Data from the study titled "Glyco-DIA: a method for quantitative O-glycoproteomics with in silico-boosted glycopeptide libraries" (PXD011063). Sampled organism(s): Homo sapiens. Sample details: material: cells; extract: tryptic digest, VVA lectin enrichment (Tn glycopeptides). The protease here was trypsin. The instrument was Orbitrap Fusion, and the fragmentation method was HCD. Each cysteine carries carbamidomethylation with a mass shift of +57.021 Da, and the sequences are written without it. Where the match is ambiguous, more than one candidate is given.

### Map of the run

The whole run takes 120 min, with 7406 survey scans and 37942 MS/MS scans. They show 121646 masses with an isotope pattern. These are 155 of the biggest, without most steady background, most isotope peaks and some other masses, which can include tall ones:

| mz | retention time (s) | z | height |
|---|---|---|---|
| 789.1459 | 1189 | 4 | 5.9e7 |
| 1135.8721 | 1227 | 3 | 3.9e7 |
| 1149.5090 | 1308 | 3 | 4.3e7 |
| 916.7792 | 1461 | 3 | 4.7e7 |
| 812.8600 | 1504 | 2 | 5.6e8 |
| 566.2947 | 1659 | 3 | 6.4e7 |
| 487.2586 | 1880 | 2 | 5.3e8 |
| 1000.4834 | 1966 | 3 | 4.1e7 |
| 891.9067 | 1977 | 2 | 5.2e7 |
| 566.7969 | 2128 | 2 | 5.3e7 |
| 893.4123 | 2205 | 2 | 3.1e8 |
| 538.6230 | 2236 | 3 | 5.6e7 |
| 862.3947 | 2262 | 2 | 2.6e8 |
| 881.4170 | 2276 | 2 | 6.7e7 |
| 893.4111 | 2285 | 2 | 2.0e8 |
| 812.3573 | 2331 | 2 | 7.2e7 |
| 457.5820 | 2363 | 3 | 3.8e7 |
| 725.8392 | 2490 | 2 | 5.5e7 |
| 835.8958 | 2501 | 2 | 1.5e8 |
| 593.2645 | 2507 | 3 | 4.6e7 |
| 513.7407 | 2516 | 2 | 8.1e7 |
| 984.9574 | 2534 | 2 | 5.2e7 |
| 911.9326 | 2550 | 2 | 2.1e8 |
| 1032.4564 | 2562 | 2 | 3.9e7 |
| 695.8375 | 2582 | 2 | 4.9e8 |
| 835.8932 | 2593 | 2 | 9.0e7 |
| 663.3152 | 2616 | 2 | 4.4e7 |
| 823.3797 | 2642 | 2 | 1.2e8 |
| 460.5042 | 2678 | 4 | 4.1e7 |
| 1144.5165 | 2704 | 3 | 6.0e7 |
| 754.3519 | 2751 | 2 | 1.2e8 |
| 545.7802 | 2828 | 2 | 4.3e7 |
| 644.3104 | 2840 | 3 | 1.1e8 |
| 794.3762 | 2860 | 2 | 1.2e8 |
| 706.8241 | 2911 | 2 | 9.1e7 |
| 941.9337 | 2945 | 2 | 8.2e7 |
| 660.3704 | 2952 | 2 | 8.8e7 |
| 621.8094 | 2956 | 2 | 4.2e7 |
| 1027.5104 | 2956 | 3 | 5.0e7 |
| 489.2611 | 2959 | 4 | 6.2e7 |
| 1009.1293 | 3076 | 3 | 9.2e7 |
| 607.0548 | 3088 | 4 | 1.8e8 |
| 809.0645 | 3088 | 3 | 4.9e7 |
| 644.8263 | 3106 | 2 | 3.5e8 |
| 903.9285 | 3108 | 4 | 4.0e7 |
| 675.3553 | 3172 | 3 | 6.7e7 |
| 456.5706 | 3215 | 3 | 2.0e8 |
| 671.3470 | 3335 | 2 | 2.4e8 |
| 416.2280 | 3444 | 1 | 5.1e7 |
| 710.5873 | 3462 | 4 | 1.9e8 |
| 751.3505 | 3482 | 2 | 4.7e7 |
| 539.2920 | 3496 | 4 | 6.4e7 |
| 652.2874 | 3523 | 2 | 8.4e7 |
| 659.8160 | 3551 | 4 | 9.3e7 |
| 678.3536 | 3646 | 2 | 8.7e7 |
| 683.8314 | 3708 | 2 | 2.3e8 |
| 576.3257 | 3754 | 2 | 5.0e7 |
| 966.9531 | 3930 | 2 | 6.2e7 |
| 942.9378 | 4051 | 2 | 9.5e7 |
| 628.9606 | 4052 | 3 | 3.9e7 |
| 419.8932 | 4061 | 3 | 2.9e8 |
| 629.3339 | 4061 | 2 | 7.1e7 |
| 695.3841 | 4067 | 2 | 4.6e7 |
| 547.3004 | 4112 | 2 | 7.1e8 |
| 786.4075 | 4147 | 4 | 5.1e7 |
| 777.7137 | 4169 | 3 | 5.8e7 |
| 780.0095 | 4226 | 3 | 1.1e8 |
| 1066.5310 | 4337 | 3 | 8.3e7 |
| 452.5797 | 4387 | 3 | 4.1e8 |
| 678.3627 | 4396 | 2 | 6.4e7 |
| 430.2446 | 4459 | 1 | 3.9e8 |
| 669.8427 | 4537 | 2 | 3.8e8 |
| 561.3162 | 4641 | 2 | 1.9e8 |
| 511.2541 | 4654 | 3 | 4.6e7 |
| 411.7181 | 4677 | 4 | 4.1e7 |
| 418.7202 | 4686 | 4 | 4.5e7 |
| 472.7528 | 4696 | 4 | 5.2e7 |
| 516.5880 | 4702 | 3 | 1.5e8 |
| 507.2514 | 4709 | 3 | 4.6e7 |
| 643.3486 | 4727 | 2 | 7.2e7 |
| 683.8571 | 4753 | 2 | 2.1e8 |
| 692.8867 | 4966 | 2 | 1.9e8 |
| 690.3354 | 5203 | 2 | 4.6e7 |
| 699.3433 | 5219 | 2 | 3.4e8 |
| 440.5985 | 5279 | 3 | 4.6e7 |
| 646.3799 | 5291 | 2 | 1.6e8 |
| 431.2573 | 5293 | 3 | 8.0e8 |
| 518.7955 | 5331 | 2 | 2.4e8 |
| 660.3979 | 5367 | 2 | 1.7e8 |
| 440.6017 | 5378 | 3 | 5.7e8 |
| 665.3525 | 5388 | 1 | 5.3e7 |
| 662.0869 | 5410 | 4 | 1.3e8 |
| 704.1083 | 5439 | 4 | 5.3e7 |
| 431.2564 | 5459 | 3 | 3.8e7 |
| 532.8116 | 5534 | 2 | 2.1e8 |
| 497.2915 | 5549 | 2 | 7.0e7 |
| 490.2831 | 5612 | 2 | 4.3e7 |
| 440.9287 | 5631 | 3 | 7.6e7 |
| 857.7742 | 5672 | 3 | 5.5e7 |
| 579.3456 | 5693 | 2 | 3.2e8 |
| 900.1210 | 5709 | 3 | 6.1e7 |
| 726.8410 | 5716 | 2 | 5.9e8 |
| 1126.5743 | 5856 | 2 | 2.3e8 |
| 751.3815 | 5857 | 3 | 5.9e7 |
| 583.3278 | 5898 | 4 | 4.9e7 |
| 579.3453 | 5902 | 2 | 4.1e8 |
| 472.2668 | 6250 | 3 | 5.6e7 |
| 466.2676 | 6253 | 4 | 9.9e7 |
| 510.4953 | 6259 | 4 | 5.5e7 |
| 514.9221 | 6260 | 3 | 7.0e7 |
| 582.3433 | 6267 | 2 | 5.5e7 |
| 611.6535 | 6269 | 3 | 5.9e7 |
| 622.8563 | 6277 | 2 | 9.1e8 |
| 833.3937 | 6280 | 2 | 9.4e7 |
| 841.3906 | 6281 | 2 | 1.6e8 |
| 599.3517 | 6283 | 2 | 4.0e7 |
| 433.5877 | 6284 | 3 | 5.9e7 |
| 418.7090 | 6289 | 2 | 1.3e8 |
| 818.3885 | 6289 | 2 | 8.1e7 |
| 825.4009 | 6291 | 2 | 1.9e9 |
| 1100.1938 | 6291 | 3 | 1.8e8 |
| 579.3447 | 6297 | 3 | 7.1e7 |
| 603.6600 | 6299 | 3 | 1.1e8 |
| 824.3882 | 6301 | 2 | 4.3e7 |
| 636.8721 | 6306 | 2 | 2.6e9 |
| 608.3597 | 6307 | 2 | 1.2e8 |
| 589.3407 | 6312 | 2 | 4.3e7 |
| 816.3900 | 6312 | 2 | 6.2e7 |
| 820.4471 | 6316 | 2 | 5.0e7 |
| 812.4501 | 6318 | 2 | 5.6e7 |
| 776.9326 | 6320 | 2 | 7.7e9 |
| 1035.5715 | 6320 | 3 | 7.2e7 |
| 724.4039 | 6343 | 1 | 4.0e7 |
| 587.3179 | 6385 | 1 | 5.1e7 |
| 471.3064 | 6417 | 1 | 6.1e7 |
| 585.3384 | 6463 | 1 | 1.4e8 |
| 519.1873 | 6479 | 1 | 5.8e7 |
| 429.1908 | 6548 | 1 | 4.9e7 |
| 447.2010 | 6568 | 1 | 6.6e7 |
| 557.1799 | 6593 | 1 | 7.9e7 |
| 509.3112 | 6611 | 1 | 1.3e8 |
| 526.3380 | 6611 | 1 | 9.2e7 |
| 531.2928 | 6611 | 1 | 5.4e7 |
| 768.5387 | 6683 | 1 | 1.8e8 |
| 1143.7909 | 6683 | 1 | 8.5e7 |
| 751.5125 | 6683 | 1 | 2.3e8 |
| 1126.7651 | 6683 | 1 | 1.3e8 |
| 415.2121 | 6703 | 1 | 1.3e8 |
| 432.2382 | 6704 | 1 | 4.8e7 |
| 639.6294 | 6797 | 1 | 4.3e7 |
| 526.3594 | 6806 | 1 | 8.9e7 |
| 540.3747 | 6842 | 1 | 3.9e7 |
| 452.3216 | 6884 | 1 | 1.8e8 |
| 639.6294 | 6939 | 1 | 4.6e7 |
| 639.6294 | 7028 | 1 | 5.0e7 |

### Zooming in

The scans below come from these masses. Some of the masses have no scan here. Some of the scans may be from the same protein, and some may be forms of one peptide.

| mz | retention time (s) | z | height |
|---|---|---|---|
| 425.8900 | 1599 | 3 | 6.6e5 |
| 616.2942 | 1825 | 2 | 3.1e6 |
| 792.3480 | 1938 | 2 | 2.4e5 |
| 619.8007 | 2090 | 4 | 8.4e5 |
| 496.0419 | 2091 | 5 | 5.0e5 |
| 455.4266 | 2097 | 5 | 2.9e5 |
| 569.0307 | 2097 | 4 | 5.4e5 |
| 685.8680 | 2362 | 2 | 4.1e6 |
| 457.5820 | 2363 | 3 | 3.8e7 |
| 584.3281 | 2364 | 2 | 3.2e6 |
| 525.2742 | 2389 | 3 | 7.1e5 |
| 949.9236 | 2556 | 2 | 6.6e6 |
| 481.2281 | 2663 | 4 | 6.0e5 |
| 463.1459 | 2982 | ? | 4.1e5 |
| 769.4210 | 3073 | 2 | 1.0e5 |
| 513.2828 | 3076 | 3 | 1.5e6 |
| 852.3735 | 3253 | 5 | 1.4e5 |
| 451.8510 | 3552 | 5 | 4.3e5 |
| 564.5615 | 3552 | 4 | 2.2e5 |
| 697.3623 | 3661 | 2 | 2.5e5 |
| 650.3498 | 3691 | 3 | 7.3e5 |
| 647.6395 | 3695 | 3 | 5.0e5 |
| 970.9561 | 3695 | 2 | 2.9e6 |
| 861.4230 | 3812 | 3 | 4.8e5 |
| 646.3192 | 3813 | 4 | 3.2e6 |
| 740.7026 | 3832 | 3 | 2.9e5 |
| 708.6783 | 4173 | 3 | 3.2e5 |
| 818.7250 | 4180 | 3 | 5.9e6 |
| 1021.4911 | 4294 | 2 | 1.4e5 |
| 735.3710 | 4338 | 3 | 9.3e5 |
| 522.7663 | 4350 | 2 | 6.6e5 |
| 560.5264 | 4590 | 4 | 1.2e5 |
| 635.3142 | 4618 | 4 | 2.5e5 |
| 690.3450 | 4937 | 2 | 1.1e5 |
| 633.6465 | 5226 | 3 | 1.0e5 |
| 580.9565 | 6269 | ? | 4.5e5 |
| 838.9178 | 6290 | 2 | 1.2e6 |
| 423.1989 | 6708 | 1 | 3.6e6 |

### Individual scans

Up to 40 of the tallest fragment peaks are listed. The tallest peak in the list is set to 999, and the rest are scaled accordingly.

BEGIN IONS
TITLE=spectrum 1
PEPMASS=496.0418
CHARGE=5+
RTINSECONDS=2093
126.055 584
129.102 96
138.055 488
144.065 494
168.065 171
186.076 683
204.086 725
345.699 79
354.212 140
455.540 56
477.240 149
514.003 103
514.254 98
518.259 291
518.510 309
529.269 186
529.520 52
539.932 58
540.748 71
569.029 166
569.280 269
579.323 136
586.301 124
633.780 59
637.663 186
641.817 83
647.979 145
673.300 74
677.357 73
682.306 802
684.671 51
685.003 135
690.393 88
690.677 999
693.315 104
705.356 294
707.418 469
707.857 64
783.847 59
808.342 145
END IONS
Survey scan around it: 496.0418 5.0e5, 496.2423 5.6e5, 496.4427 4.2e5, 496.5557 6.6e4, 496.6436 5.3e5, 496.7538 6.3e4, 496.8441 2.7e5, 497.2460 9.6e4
Leading candidate: no peptide assigned

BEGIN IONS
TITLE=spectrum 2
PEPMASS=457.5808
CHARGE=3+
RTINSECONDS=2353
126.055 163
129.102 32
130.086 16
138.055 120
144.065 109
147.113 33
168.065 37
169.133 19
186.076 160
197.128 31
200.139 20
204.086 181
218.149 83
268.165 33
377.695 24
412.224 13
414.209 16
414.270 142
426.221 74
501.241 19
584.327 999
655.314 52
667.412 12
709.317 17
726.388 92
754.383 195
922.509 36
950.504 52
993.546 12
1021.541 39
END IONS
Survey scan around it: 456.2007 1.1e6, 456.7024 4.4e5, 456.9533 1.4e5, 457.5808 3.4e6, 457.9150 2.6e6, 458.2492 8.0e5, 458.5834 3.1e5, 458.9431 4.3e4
Leading candidate: GRAES[+203.0794]PGVPVAK (0.90)
Source protein: Xylosyltransferase 2 (XYLT2, Q9H1B5)
Annotation:
584.33,Y0 2+
754.38,b8
204.09,oxonium HexNAc
186.08,oxonium HexNAc-H2O
414.27,y4
138.06,oxonium HexNAc fragment
144.07,oxonium HexNAc fragment
726.39,a8
218.15,y2
426.22,b9 2+
950.50,b10
655.31,b7
1021.54,b11
168.07,oxonium HexNAc-2H2O
922.51,a10
147.11,y1
268.17,internal PVA
129.10,y1-H2O
197.13,internal VP
377.70,b8 2+
200.14,y2-H2O
169.13,internal VP-CO
501.24,b5
130.09,y1-NH3
414.21,b4
993.55,a11
667.41,y7

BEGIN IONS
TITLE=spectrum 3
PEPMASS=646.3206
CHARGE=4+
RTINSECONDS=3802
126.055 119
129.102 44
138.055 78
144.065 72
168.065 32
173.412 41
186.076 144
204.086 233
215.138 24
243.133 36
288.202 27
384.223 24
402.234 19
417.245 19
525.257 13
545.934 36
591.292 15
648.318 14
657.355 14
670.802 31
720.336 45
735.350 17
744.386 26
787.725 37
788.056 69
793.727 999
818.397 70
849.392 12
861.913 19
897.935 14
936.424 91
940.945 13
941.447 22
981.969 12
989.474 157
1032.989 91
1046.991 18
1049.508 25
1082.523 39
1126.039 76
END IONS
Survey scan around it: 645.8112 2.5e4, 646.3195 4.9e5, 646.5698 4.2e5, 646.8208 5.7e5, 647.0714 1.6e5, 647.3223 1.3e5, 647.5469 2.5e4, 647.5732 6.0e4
Leading candidate: KSVSPSASPVVCYQSNRDELR, carrying O-linked sugar of composition HexNAc1 (+203.079 Da) at an undetermined site (0.90)
Source protein: Follistatin-related protein 1 (FSTL1, Q12841)
Annotation:
793.73,Y0 3+
204.09,oxonium HexNAc
989.47,y17 2+
186.08,oxonium HexNAc-H2O
1032.99,y18 2+
138.06,oxonium HexNAc fragment
1126.04,y20 2+
144.07,oxonium HexNAc fragment
818.40,y13 2+
720.34,y11 2+
1082.52,y19 2+
545.93,y13 3+
243.13,internal EL
168.07,oxonium HexNAc-2H2O
670.80,y10 2+
288.20,y2
744.39,b8
215.14,internal EL-CO
384.22,b4-H2O
941.45,y16 2+ M+1
861.91,y14 2+
417.25,y3
402.23,b4
657.36,b7
940.95,y16 2+
981.97,b18 2+

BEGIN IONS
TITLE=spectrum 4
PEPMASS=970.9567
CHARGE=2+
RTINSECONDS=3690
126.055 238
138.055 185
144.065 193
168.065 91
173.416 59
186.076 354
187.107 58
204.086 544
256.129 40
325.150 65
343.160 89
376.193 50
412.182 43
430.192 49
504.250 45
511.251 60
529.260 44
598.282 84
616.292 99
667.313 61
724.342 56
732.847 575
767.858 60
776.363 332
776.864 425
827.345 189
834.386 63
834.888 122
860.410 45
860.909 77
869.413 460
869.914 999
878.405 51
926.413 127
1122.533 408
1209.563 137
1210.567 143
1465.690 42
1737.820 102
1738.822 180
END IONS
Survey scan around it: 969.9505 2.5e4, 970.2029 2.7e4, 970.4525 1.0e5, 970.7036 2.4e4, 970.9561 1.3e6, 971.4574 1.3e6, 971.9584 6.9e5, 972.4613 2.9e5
Leading candidate: SVSPSASPVVCYQSNR with O-linked sugar of composition HexNAc1 (+203.079 Da); the site is not settled (0.90)
Source protein: Follistatin-related protein 1 (FSTL1, Q12841)
Annotation:
732.85,y13 2+
204.09,oxonium HexNAc
869.41,Y0 2+
776.86,y14 2+ M+1
1122.53,y9
186.08,oxonium HexNAc-H2O
776.36,y14 2+
144.07,oxonium HexNAc fragment
827.35,y6
138.06,oxonium HexNAc fragment
1738.82,Y0 M+1
1210.57,y10 M+1
1209.56,y10
926.41,y7
1737.82,Y0
616.29,b7
168.07,oxonium HexNAc-2H2O
343.16,internal SPSA
598.28,b7-H2O
667.31,y5
511.25,b6-H2O
187.11,b2
376.19,y3
504.25,y4
529.26,b6
256.13,b3-H2O

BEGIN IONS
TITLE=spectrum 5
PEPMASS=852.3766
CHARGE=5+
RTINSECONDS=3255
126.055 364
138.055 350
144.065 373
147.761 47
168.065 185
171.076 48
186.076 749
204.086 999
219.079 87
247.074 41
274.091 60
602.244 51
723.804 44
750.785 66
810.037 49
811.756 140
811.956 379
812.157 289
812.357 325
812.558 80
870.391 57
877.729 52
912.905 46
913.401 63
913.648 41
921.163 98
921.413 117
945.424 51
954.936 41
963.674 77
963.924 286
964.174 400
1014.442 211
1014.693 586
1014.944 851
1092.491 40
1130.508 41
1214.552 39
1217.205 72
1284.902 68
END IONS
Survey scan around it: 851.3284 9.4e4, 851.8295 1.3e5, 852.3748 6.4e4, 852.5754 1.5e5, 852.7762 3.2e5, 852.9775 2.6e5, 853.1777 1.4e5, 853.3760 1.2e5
Leading candidate: unknown

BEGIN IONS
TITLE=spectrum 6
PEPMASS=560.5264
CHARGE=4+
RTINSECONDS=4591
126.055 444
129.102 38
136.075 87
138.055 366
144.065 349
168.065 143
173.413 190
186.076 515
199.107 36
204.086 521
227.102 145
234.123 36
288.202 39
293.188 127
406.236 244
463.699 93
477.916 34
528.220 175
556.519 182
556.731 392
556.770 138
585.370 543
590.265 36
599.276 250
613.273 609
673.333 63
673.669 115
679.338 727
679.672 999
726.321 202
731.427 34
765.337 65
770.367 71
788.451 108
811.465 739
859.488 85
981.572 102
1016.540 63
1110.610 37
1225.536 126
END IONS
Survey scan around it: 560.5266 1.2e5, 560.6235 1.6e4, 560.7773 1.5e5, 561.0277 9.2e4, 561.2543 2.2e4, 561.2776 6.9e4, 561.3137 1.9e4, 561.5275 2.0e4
Leading candidate: no reliable match

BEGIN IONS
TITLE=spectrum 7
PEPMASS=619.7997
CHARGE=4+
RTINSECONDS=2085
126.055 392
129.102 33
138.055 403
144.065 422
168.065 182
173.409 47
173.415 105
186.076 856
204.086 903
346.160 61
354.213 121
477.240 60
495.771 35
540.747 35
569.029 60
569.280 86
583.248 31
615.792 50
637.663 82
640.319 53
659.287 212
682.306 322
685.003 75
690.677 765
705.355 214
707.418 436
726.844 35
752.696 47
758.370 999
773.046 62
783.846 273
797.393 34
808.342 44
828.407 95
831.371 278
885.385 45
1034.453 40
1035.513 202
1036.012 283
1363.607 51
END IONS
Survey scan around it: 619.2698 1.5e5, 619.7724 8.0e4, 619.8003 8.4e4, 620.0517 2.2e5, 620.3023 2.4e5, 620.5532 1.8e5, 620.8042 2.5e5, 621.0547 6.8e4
Leading candidate: no confident match

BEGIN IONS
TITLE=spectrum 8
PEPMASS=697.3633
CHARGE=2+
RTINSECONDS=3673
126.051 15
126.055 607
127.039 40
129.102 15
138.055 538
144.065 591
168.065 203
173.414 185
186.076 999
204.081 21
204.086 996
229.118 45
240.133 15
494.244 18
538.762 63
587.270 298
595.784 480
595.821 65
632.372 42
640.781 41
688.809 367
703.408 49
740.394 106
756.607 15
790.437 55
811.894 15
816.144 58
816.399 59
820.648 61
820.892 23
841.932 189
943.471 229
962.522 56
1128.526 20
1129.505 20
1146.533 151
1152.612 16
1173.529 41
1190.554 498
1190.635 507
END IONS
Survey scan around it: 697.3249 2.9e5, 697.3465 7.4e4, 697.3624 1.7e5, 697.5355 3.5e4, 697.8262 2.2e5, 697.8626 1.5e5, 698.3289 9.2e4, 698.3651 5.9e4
Leading candidate: no reliable match

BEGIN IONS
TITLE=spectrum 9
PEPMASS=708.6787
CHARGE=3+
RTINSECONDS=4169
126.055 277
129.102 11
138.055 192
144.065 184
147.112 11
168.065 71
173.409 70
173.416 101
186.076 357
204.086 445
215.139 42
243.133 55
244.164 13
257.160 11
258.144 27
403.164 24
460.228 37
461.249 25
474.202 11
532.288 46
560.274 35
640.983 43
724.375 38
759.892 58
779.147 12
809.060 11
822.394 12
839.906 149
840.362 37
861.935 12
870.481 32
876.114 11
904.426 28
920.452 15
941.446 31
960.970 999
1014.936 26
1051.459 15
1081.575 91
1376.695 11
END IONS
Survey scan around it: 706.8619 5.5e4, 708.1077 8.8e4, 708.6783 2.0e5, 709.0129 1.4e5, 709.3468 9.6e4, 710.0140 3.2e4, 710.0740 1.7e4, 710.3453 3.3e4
Leading candidate: LECAAT[+203.0794]GHPNPQIAWQK (0.90)
Source protein: Leucine-rich repeats and immunoglobulin-like domains protein 1 (LRIG1, Q96JA1)
Annotation:
960.97,Y0 2+
204.09,oxonium HexNAc
186.08,oxonium HexNAc-H2O
138.06,oxonium HexNAc fragment
144.07,oxonium HexNAc fragment
839.91,y15 2+
1081.58,y9
168.07,oxonium HexNAc-2H2O
759.89,y14 2+
243.13,b2
532.29,y4
640.98,Y0 3+
215.14,a2
724.38,y13 2+
840.36,b8
560.27,y15 3+
870.48,y7
904.43,y16 2+
258.14,y2-NH3
461.25,y3
403.16,b3
1051.46,b10
257.16,y2-H2O
1376.70,y12
474.20,b4
147.11,y1
129.10,y1-H2O

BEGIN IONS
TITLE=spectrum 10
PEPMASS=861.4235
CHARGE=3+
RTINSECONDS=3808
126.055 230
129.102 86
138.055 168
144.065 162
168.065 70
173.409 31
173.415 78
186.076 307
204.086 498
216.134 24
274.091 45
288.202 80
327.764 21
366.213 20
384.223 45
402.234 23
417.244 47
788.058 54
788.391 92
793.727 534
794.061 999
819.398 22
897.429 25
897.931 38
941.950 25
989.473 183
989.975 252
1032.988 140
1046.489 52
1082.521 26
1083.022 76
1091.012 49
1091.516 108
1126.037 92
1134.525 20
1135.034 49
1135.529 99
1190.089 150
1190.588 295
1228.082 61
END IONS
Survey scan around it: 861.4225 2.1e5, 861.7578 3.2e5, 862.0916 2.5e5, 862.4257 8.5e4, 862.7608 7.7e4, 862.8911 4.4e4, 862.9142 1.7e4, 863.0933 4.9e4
Leading candidate: not identified

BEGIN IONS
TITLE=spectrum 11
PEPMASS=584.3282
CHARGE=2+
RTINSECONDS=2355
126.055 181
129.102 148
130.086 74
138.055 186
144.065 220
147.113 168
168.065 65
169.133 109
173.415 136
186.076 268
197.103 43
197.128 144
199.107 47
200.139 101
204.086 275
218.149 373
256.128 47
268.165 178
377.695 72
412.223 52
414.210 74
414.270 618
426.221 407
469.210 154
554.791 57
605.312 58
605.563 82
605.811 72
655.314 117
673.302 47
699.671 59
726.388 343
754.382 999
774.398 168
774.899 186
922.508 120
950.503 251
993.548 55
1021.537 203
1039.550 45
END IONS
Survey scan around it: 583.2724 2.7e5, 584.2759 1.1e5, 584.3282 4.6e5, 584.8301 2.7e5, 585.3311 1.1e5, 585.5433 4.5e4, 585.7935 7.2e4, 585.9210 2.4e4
Leading candidate: GRAESPGVPVAK (0.99)
Source protein: Xylosyltransferase 2 (XYLT2, Q9H1B5)
Annotation:
754.38,b8
414.27,y4
426.22,b9 2+
218.15,y2
726.39,a8
950.50,b10
1021.54,b11
268.17,internal PVA
147.11,y1
129.10,y1-H2O
197.13,internal VP
922.51,a10
655.31,b7
169.13,internal VP-CO
200.14,y2-H2O
130.09,y1-NH3
414.21,b4
377.70,b8 2+
993.55,a11
197.10,b2-NH3

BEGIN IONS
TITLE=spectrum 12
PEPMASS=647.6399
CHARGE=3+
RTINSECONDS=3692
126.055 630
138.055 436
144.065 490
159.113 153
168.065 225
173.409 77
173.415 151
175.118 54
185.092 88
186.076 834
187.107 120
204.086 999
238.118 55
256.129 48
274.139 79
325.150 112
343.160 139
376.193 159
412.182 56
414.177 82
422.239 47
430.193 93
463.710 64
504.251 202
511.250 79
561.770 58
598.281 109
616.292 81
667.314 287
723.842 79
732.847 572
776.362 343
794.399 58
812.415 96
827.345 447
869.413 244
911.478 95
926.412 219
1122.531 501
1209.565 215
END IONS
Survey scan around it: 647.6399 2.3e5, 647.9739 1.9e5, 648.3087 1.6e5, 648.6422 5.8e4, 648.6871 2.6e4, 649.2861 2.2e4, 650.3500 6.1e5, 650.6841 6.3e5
Leading candidate: SVSPSASPVVCYQSNR + O-linked sugar of composition HexNAc1 (+203.079 Da) (site open) (0.90)
Source protein: Follistatin-related protein 1 (FSTL1, Q12841)
Annotation:
204.09,oxonium HexNAc
186.08,oxonium HexNAc-H2O
732.85,y13 2+
1122.53,y9
144.07,oxonium HexNAc fragment
827.35,y6
138.06,oxonium HexNAc fragment
776.36,y14 2+
667.31,y5
869.41,Y0 2+
168.07,oxonium HexNAc-2H2O
926.41,y7
1209.57,y10
504.25,y4
376.19,y3
159.11,a2
343.16,internal SPSA
187.11,b2
598.28,b7-H2O
812.42,b9
911.48,b10
185.09,internal SP
414.18,y6 2+
616.29,b7
511.25,b6-H2O
274.14,b3
723.84,y13-H2O 2+
463.71,y7 2+
794.40,b9-H2O
561.77,y9 2+
175.12,y1
256.13,b3-H2O

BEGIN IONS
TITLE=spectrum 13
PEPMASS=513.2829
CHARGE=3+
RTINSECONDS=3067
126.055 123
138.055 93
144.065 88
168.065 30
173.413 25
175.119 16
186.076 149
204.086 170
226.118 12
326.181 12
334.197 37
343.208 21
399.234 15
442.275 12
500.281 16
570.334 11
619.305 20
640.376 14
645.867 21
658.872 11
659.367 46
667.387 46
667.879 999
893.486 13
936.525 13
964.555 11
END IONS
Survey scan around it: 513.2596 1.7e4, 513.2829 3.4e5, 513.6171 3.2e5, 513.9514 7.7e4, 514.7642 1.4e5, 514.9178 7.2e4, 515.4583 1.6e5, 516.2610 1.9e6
Leading candidate: RLET[+203.0794]PAPQVPAR (0.90)
Source protein: ProSAAS (PCSK1N, Q9UHG2)
Annotation:
667.88,Y0 2+
204.09,oxonium HexNAc
186.08,oxonium HexNAc-H2O
138.06,oxonium HexNAc fragment
144.07,oxonium HexNAc fragment
667.39,y6
334.20,y6 2+
168.07,oxonium HexNAc-2H2O
343.21,y3
175.12,y1
500.28,b4
399.23,b3
893.49,b8
936.53,y9
442.28,y4
326.18,y3-NH3
226.12,internal PQ
570.33,y5

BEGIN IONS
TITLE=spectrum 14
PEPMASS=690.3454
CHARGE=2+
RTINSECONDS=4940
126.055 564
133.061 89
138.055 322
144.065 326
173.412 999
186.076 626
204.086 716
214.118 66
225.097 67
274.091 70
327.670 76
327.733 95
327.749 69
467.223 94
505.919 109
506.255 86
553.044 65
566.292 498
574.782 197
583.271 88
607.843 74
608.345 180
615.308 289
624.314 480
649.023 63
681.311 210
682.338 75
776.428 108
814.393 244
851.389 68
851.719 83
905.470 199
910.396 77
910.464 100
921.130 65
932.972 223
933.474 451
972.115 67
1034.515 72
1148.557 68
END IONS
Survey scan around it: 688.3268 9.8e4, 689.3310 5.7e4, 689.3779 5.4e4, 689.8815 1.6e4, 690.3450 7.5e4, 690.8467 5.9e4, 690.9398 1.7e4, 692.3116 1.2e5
Leading candidate: SHLEVPLEENVN (0.99)
Source protein: Coiled-coil domain-containing protein 124 (CCDC124, Q96CT7)
Annotation:
566.29,b5
624.31,b11 2+
615.31,b11-H2O 2+
814.39,y7
905.47,b8
574.78,b10 2+
776.43,b7
467.22,b4
133.06,y1
583.27,internal PLEEN
682.34,internal PLEENV
1034.52,b9
1148.56,b10
225.10,b2
214.12,y2-H2O

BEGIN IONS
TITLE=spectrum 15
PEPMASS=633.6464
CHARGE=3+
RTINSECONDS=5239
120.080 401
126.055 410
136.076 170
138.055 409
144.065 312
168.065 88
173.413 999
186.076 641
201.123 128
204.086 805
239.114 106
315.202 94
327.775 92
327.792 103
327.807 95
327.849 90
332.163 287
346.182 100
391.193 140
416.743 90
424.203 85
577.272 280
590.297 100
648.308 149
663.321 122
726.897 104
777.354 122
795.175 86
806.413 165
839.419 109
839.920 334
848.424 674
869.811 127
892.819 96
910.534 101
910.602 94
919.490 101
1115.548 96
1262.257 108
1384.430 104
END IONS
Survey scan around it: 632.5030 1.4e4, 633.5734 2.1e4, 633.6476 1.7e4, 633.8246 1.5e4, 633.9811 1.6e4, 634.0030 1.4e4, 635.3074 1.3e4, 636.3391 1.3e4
Leading candidate: HTQLTGPALEAWTDR with O-linked sugar of composition HexNAc1 (+203.079 Da) (unlocalised) (0.90)
Source protein: Xylosyltransferase 2 (XYLT2, Q9H1B5)
Annotation:
204.09,oxonium HexNAc
848.42,Y0 2+
186.08,oxonium HexNAc-H2O
138.06,oxonium HexNAc fragment
144.07,oxonium HexNAc fragment
577.27,y4
806.41,b8
648.31,y5
391.19,y3
777.35,y6
239.11,b2
919.49,b9
1115.55,y10
168.07,oxonium HexNAc-2H2O

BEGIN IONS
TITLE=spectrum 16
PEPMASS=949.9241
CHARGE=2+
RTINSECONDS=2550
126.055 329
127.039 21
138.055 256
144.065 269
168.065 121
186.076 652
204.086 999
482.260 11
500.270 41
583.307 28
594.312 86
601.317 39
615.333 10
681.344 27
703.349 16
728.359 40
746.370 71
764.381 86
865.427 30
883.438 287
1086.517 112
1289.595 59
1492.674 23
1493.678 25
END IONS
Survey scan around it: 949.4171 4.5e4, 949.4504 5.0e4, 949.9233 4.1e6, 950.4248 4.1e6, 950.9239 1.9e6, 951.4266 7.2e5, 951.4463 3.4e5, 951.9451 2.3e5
Leading candidate: no reliable match

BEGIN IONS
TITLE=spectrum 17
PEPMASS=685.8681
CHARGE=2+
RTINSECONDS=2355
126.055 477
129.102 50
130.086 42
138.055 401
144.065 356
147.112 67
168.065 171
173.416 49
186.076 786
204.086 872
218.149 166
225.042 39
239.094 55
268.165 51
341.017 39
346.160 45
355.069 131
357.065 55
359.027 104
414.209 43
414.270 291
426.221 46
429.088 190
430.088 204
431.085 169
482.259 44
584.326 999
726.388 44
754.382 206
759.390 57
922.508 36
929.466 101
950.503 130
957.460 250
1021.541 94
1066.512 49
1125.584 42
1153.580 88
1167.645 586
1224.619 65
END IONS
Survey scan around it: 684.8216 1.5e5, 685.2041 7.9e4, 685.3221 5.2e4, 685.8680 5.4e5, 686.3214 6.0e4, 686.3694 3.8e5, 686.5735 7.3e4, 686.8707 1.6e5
Leading candidate: GRAES[+203.0794]PGVPVAK (0.90)
Source protein: Xylosyltransferase 2 (XYLT2, Q9H1B5)
Annotation:
584.33,Y0 2+
204.09,oxonium HexNAc
186.08,oxonium HexNAc-H2O
1167.65,Y0
138.06,oxonium HexNAc fragment
144.07,oxonium HexNAc fragment
414.27,y4
754.38,b8
168.07,oxonium HexNAc-2H2O
218.15,y2
950.50,b10
1021.54,b11
147.11,y1
268.17,internal PVA
129.10,y1-H2O
426.22,b9 2+
726.39,a8
414.21,b4
130.09,y1-NH3
922.51,a10

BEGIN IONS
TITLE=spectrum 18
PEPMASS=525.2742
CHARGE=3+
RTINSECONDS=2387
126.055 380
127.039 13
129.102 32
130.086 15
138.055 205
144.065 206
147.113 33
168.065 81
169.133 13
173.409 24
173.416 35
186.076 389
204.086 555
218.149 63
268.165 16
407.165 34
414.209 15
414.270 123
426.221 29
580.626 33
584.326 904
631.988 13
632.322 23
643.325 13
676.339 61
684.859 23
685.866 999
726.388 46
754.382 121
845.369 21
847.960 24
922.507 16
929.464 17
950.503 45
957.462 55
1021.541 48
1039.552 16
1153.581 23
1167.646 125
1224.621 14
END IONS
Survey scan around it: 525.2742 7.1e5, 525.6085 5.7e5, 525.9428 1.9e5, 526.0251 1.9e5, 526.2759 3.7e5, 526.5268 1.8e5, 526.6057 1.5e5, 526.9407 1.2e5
Leading candidate: GRAES[+406.1587]PGVPVAK (0.90)
Source protein: Xylosyltransferase 2 (XYLT2, Q9H1B5)
Annotation:
685.87,Y1 2+
584.33,Y0 2+
204.09,oxonium HexNAc
186.08,oxonium HexNAc-H2O
144.07,oxonium HexNAc fragment
138.06,oxonium HexNAc fragment
1167.65,Y0
414.27,y4
754.38,b8
168.07,oxonium HexNAc-2H2O
218.15,y2
1021.54,b11
726.39,a8
950.50,b10
147.11,y1
129.10,y1-H2O
426.22,b9 2+
268.17,internal PVA
922.51,a10
130.09,y1-NH3
414.21,b4

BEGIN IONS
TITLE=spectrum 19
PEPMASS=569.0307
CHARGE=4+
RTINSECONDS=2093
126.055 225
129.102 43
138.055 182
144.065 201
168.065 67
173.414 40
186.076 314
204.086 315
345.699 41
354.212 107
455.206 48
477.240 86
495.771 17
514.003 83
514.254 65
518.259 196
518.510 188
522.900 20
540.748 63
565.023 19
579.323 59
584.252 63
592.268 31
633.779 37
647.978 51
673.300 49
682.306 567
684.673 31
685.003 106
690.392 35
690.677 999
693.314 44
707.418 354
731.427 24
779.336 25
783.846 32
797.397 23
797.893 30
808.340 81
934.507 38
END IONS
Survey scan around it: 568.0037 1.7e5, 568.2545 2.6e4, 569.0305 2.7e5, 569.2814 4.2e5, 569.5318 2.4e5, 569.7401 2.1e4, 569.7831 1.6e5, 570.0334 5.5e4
Leading candidate: KPRPLDPGEGSKDTDSSAGR plus O-linked sugar of composition HexNAc1 (+203.079 Da), site not determined (0.90)
Source protein: Xylosyltransferase 2 (XYLT2, Q9H1B5)
Annotation:
690.68,Y0 3+
682.31,y14 2+
707.42,b6
204.09,oxonium HexNAc
186.08,oxonium HexNAc-H2O
144.07,oxonium HexNAc fragment
518.26,Y0 4+
518.51,Y0 4+ M+1
138.06,oxonium HexNAc fragment
354.21,b6 2+
477.24,y5
808.34,y8
168.07,oxonium HexNAc-2H2O
540.75,y11 2+
579.32,internal PRPLD
647.98,y19 3+
673.30,y14-H2O 2+
455.21,y14 3+
693.31,y7
345.70,b6-NH3 2+
633.78,y13 2+
690.39,b6-NH3
592.27,y6
797.89,b15 2+ M+1
797.40,b15 2+
495.77,b9 2+

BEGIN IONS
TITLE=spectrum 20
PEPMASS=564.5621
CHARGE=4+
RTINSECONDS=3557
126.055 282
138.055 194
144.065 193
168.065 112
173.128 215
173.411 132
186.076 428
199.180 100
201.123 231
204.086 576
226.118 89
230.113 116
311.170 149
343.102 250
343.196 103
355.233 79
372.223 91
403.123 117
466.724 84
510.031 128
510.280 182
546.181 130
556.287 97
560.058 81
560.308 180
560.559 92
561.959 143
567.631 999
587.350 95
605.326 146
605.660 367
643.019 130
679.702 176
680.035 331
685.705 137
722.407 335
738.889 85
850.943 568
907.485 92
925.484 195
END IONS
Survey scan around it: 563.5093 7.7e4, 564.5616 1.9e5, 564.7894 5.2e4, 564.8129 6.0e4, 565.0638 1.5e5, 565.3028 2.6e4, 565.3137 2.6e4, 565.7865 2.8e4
Leading candidate: VTQLLPQNVHSHNSISKPQK (0.90)
Source protein: Transcription termination factor 2 (TTF2, Q9UNY4)
Annotation:
567.63,y15 3+
850.94,y15 2+
201.12,b2
173.13,a2
560.31,precursor-NH3 4+
311.17,b3-H2O
605.33,y16 3+
685.71,y18 3+
643.02,y17 3+
343.20,internal TQL
587.35,y5
907.49,y16 2+
560.56,precursor-NH3 4+ M+1
372.22,y3
560.06,precursor-H2O 4+
355.23,internal QLL

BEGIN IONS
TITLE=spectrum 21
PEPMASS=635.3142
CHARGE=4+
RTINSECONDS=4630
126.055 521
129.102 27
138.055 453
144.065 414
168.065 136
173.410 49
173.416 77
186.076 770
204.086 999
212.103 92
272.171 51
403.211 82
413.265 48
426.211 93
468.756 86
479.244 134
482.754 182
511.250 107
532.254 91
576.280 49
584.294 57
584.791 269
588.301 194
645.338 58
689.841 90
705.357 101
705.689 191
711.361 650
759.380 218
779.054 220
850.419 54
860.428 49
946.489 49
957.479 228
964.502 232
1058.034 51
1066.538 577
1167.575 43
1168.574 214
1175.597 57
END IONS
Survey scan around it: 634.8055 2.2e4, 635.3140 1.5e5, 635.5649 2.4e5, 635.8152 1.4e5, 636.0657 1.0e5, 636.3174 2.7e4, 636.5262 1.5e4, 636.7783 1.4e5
Leading candidate: KPQAMHTGLPNPTNLEMPR + O-linked sugar of composition HexNAc2 (+406.159 Da) (site open) (0.90)
Source protein: UPF0606 protein KIAA1549L (KIAA1549L, Q6ZVL6)
Annotation:
204.09,oxonium HexNAc
186.08,oxonium HexNAc-H2O
711.36,y13-H2O 2+
1066.54,Y0 2+
138.06,oxonium HexNAc fragment
144.07,oxonium HexNAc fragment
584.79,y10 2+
964.50,b9
957.48,y8
779.05,Y1 3+
759.38,y6
1168.57,y10
588.30,b11 2+
482.75,b9 2+
168.07,oxonium HexNAc-2H2O
479.24,y8 2+
426.21,b8 2+
212.10,internal PN
532.25,y4
403.21,y3
645.34,y5
1175.60,b11
272.17,y2
946.49,b9-H2O
576.28,y10-NH3 2+
860.43,y7

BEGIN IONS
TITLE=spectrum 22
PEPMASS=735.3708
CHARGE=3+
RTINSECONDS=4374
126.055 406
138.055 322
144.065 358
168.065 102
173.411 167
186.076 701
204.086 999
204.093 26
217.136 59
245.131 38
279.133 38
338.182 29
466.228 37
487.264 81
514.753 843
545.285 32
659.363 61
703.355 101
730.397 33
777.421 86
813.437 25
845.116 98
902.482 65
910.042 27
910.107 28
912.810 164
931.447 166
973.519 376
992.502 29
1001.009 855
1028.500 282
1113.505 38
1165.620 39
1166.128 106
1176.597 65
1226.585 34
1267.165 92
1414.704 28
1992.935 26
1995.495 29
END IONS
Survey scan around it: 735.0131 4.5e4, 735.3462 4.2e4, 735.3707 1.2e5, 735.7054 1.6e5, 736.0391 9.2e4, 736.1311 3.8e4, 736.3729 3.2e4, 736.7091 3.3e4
Leading candidate: not identified

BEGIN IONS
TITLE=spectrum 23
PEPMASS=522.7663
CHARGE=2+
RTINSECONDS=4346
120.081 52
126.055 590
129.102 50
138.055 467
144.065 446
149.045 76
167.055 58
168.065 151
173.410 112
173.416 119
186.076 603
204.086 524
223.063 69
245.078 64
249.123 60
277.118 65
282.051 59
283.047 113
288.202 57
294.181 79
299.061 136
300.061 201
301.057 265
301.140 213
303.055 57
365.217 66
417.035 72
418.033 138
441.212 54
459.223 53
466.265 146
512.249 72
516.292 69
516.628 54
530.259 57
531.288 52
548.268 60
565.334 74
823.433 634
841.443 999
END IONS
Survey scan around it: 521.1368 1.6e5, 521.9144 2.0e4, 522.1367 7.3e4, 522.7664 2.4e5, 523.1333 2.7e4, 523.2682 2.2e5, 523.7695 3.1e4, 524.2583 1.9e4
Leading candidate: EFVT[+203.0794]AFK (0.90)
Source protein: Protein disulfide-isomerase A4 (PDIA4, P13667)
Annotation:
841.44,Y0
186.08,oxonium HexNAc-H2O
204.09,oxonium HexNAc
138.06,oxonium HexNAc fragment
144.07,oxonium HexNAc fragment
168.07,oxonium HexNAc-2H2O
466.27,y4
294.18,y2
565.33,y5
365.22,y3
277.12,b2
249.12,a2
548.27,b5
530.26,b5-H2O
459.22,b4-H2O
120.08,imm(F)
129.10,y1-H2O

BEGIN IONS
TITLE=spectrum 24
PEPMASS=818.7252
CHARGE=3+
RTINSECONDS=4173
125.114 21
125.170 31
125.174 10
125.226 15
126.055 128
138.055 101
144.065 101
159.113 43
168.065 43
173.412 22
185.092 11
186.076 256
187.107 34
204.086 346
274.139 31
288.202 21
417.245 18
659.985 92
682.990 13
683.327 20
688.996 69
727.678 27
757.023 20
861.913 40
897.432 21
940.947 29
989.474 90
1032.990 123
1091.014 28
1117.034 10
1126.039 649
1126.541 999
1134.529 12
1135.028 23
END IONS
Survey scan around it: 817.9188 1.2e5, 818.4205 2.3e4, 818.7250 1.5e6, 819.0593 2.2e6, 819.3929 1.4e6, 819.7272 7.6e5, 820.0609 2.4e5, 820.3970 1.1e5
Leading candidate: no reliable match

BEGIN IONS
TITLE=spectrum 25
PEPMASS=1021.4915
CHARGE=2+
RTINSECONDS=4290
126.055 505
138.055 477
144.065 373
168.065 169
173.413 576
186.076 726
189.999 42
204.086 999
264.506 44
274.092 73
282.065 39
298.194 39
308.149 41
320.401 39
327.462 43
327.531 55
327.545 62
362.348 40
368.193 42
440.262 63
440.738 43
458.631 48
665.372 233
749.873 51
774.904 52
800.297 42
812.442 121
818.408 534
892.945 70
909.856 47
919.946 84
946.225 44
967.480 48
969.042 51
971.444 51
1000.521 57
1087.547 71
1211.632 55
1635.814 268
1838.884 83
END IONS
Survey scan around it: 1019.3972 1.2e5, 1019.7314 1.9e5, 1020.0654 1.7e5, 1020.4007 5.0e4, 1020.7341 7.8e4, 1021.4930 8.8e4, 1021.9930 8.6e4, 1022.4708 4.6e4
Leading candidate: no peptide assigned

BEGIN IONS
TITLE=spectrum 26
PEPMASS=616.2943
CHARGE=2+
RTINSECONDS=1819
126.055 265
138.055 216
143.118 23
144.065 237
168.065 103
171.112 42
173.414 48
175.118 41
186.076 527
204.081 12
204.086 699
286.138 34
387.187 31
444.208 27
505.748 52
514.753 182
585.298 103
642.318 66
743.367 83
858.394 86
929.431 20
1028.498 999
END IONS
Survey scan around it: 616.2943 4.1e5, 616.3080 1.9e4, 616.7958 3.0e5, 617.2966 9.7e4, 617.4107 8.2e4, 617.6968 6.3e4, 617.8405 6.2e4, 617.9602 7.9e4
Leading candidate: VADTGPPTDR, carrying O-linked sugar of composition HexNAc1 (+203.079 Da) at an undetermined site (0.90)
Source protein: Leucine-rich repeat and fibronectin type-III domain-containing protein 3 (LRFN3, Q9BTN0)
Annotation:
1028.50,Y0
204.09,oxonium HexNAc
186.08,oxonium HexNAc-H2O
144.07,oxonium HexNAc fragment
138.06,oxonium HexNAc fragment
514.75,Y0 2+
168.07,oxonium HexNAc-2H2O
585.30,y5
858.39,y8
743.37,y7
642.32,y6
171.11,b2
175.12,y1
286.14,b3
387.19,b4
444.21,b5
143.12,a2
929.43,y9

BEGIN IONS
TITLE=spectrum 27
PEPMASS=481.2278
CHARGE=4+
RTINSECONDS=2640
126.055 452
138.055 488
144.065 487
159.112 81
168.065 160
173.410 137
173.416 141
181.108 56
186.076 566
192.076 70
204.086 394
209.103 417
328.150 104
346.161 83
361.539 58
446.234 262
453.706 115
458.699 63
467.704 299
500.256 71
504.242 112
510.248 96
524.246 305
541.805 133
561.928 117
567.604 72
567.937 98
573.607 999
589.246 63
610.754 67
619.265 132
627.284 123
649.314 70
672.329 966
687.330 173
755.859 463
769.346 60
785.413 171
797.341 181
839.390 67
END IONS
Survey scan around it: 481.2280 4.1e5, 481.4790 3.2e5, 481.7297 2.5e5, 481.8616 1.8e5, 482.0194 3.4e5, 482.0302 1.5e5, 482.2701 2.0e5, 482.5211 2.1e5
Leading candidate: AHHGEAGHHLPEPSSR, carrying O-linked sugar of composition HexNAc1 (+203.079 Da) at an undetermined site (0.90)
Source protein: Stanniocalcin-2 (STC2, O76061)
Annotation:
573.61,Y0 3+
672.33,y6
186.08,oxonium HexNAc-H2O
138.06,oxonium HexNAc fragment
144.07,oxonium HexNAc fragment
755.86,y14 2+
209.10,b2
204.09,oxonium HexNAc
524.25,b10 2+
467.70,b9 2+
446.23,y4
797.34,b8
687.33,y13 2+
785.41,y7
168.07,oxonium HexNAc-2H2O
504.24,y14 3+
328.15,b3-H2O
346.16,b3
458.70,b9-H2O 2+
769.35,a8
181.11,a2

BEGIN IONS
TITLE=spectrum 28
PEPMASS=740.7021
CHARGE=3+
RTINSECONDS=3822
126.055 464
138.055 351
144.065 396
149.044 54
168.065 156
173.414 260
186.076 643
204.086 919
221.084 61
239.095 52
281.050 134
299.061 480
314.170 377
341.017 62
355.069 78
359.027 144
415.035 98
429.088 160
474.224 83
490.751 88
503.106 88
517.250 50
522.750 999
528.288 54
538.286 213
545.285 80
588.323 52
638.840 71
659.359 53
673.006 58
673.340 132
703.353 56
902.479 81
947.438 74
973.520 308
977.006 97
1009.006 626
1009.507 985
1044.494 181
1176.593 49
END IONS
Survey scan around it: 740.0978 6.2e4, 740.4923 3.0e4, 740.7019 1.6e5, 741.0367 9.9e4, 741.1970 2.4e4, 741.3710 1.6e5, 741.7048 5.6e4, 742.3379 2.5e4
Leading candidate: none found

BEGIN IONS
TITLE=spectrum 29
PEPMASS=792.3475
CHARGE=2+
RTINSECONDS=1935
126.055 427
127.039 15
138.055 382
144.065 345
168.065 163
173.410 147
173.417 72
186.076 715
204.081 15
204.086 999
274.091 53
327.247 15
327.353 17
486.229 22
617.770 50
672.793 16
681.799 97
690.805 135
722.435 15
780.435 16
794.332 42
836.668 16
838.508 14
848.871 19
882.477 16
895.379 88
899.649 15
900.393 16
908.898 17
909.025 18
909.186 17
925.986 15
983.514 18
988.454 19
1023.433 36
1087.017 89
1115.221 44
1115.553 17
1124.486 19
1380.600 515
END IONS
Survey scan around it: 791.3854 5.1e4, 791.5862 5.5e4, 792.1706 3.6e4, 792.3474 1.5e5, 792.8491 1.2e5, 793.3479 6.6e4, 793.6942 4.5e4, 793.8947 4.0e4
Leading candidate: unidentified

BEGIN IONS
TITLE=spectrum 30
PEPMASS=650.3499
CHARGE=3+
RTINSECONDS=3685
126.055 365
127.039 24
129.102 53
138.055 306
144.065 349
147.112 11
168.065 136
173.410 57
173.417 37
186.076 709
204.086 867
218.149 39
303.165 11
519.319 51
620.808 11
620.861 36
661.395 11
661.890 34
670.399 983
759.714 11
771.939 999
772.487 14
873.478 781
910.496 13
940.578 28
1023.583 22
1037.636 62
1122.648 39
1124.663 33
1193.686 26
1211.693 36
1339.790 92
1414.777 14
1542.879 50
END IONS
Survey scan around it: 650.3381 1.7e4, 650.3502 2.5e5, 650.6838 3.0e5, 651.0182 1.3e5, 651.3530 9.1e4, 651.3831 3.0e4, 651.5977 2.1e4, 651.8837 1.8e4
Leading candidate: KSSPPALSAALVAK + O-linked sugar of composition HexNAc3 (+609.238 Da) (site open) (0.90)
Source protein: UPF0606 protein KIAA1549L (KIAA1549L, Q6ZVL6)
Annotation:
771.94,Y1 2+
670.40,Y0 2+
204.09,oxonium HexNAc
186.08,oxonium HexNAc-H2O
144.07,oxonium HexNAc fragment
138.06,oxonium HexNAc fragment
168.07,oxonium HexNAc-2H2O
1339.79,Y0
1037.64,y11
129.10,y1-H2O
519.32,y11 2+
1542.88,Y1
218.15,y2
1122.65,b12
1211.69,y13
1124.66,y12
940.58,y10
1193.69,b13
1023.58,b11
772.49,y8
910.50,b10
147.11,y1
303.17,b3

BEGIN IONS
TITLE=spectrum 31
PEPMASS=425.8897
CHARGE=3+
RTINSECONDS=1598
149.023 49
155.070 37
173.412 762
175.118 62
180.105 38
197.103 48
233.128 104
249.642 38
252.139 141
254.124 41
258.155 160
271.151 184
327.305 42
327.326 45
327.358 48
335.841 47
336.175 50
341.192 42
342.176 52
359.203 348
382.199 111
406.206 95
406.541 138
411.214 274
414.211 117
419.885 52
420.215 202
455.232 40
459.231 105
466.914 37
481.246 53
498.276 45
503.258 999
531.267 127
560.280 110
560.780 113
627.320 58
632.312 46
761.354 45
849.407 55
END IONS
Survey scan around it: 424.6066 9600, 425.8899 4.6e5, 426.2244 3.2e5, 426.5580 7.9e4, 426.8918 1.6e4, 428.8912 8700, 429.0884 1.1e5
Leading candidate: GGRPYTERPSR (0.99)
Source protein: Immunoglobulin superfamily member 21 (IGSF21, Q96ID5)
Annotation:
503.26,y8 2+
359.20,y3
420.22,precursor-NH3 3+
271.15,b3
258.16,y4 2+
531.27,b5
459.23,b8 2+
175.12,y1
627.32,y5-NH3
342.18,y3-NH3
419.89,precursor-H2O 3+
336.18,y8 3+ M+1
335.84,y8 3+
632.31,b6
761.35,b7
498.28,y4-NH3
341.19,y3-H2O
254.12,b3-NH3
180.11,y3 2+
249.64,y4-NH3 2+

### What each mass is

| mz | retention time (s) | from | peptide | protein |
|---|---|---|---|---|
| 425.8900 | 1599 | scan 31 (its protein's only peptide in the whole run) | GGRPYTERPSR | IGSF21 (rests on one peptide) |
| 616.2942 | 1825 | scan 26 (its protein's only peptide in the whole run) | VADTGPPTDR with O-linked sugar of composition HexNAc1 (+203.079 Da); the site is not settled | LRFN3 (rests on one peptide) |
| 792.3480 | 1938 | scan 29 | unknown | - |
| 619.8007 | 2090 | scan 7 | unknown | - |
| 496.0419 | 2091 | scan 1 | unknown | - |
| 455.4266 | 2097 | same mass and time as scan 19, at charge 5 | KPRPLDPGEGSKDTDSSAGR with O-linked sugar of composition HexNAc1 (+203.079 Da) (unlocalised) | XYLT2 |
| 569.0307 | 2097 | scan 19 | KPRPLDPGEGSKDTDSSAGR plus O-linked sugar of composition HexNAc1 (+203.079 Da), site not determined | XYLT2 |
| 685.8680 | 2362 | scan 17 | GRAES[+203.0794]PGVPVAK | XYLT2 |
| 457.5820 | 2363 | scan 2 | GRAES[+203.0794]PGVPVAK | XYLT2 |
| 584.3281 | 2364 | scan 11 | GRAESPGVPVAK | XYLT2 |
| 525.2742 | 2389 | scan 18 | GRAES[+406.1587]PGVPVAK | XYLT2 |
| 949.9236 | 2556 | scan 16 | unknown | - |
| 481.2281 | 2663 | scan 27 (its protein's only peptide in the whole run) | AHHGEAGHHLPEPSSR with O-linked sugar of composition HexNAc1 (+203.079 Da); the site is not settled | STC2 (rests on one peptide) |
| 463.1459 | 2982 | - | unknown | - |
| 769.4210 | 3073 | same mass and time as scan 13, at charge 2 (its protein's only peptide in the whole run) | RLET[+203.0794]PAPQVPAR | PCSK1N (rests on one peptide) |
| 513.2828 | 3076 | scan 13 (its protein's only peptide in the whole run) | RLET[+203.0794]PAPQVPAR | PCSK1N (rests on one peptide) |
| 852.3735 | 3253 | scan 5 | unknown | - |
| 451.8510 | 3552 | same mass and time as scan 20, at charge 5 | VTQLLPQNVHSHNSISKPQK | TTF2 |
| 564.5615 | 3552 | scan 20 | VTQLLPQNVHSHNSISKPQK | TTF2 |
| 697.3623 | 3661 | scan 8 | unknown | - |
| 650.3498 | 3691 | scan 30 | KSSPPALSAALVAK, carrying O-linked sugar of composition HexNAc3 (+609.238 Da) at an undetermined site | KIAA1549L |
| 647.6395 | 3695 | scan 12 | SVSPSASPVVCYQSNR with O-linked sugar of composition HexNAc1 (+203.079 Da) (unlocalised) | FSTL1 |
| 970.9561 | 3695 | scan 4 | SVSPSASPVVCYQSNR and O-linked sugar of composition HexNAc1 (+203.079 Da), position not fixed by the fragments | FSTL1 |
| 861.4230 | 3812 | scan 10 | unknown | - |
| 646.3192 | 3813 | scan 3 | KSVSPSASPVVCYQSNRDELR, carrying O-linked sugar of composition HexNAc1 (+203.079 Da) at an undetermined site | FSTL1 |
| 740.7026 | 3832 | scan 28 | unknown | - |
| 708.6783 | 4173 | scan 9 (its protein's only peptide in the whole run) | LECAAT[+203.0794]GHPNPQIAWQK | LRIG1 (rests on one peptide) |
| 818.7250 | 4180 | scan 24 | unknown | - |
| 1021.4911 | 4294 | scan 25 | unknown | - |
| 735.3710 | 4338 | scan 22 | unknown | - |
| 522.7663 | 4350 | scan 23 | EFVT[+203.0794]AFK | PDIA4 |
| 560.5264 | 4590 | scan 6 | unknown | - |
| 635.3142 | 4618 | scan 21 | KPQAMHTGLPNPTNLEMPR with O-linked sugar of composition HexNAc2 (+406.159 Da) (unlocalised) | KIAA1549L |
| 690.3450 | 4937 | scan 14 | SHLEVPLEENVN | CCDC124 |
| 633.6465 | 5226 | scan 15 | HTQLTGPALEAWTDR, carrying O-linked sugar of composition HexNAc1 (+203.079 Da) at an undetermined site | XYLT2 |
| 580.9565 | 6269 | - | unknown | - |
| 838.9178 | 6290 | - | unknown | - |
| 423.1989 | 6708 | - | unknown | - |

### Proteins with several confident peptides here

- Scans 2, 11, 15, 17, 18 and 19: 3 peptides of Xylosyltransferase 2 (XYLT2, Q9H1B5). These scans cover residues 51-70, 83-94 and 800-814 of its 865 residues.
- Scans 3, 4 and 12: 2 peptides of Follistatin-related protein 1 (FSTL1, Q12841). These scans cover residues 102-122 of its 308 residues.
- Scans 21 and 30: 2 peptides of UPF0606 protein KIAA1549L (KIAA1549L, Q6ZVL6). These scans cover residues 649-662 and 747-765 of its 1849 residues.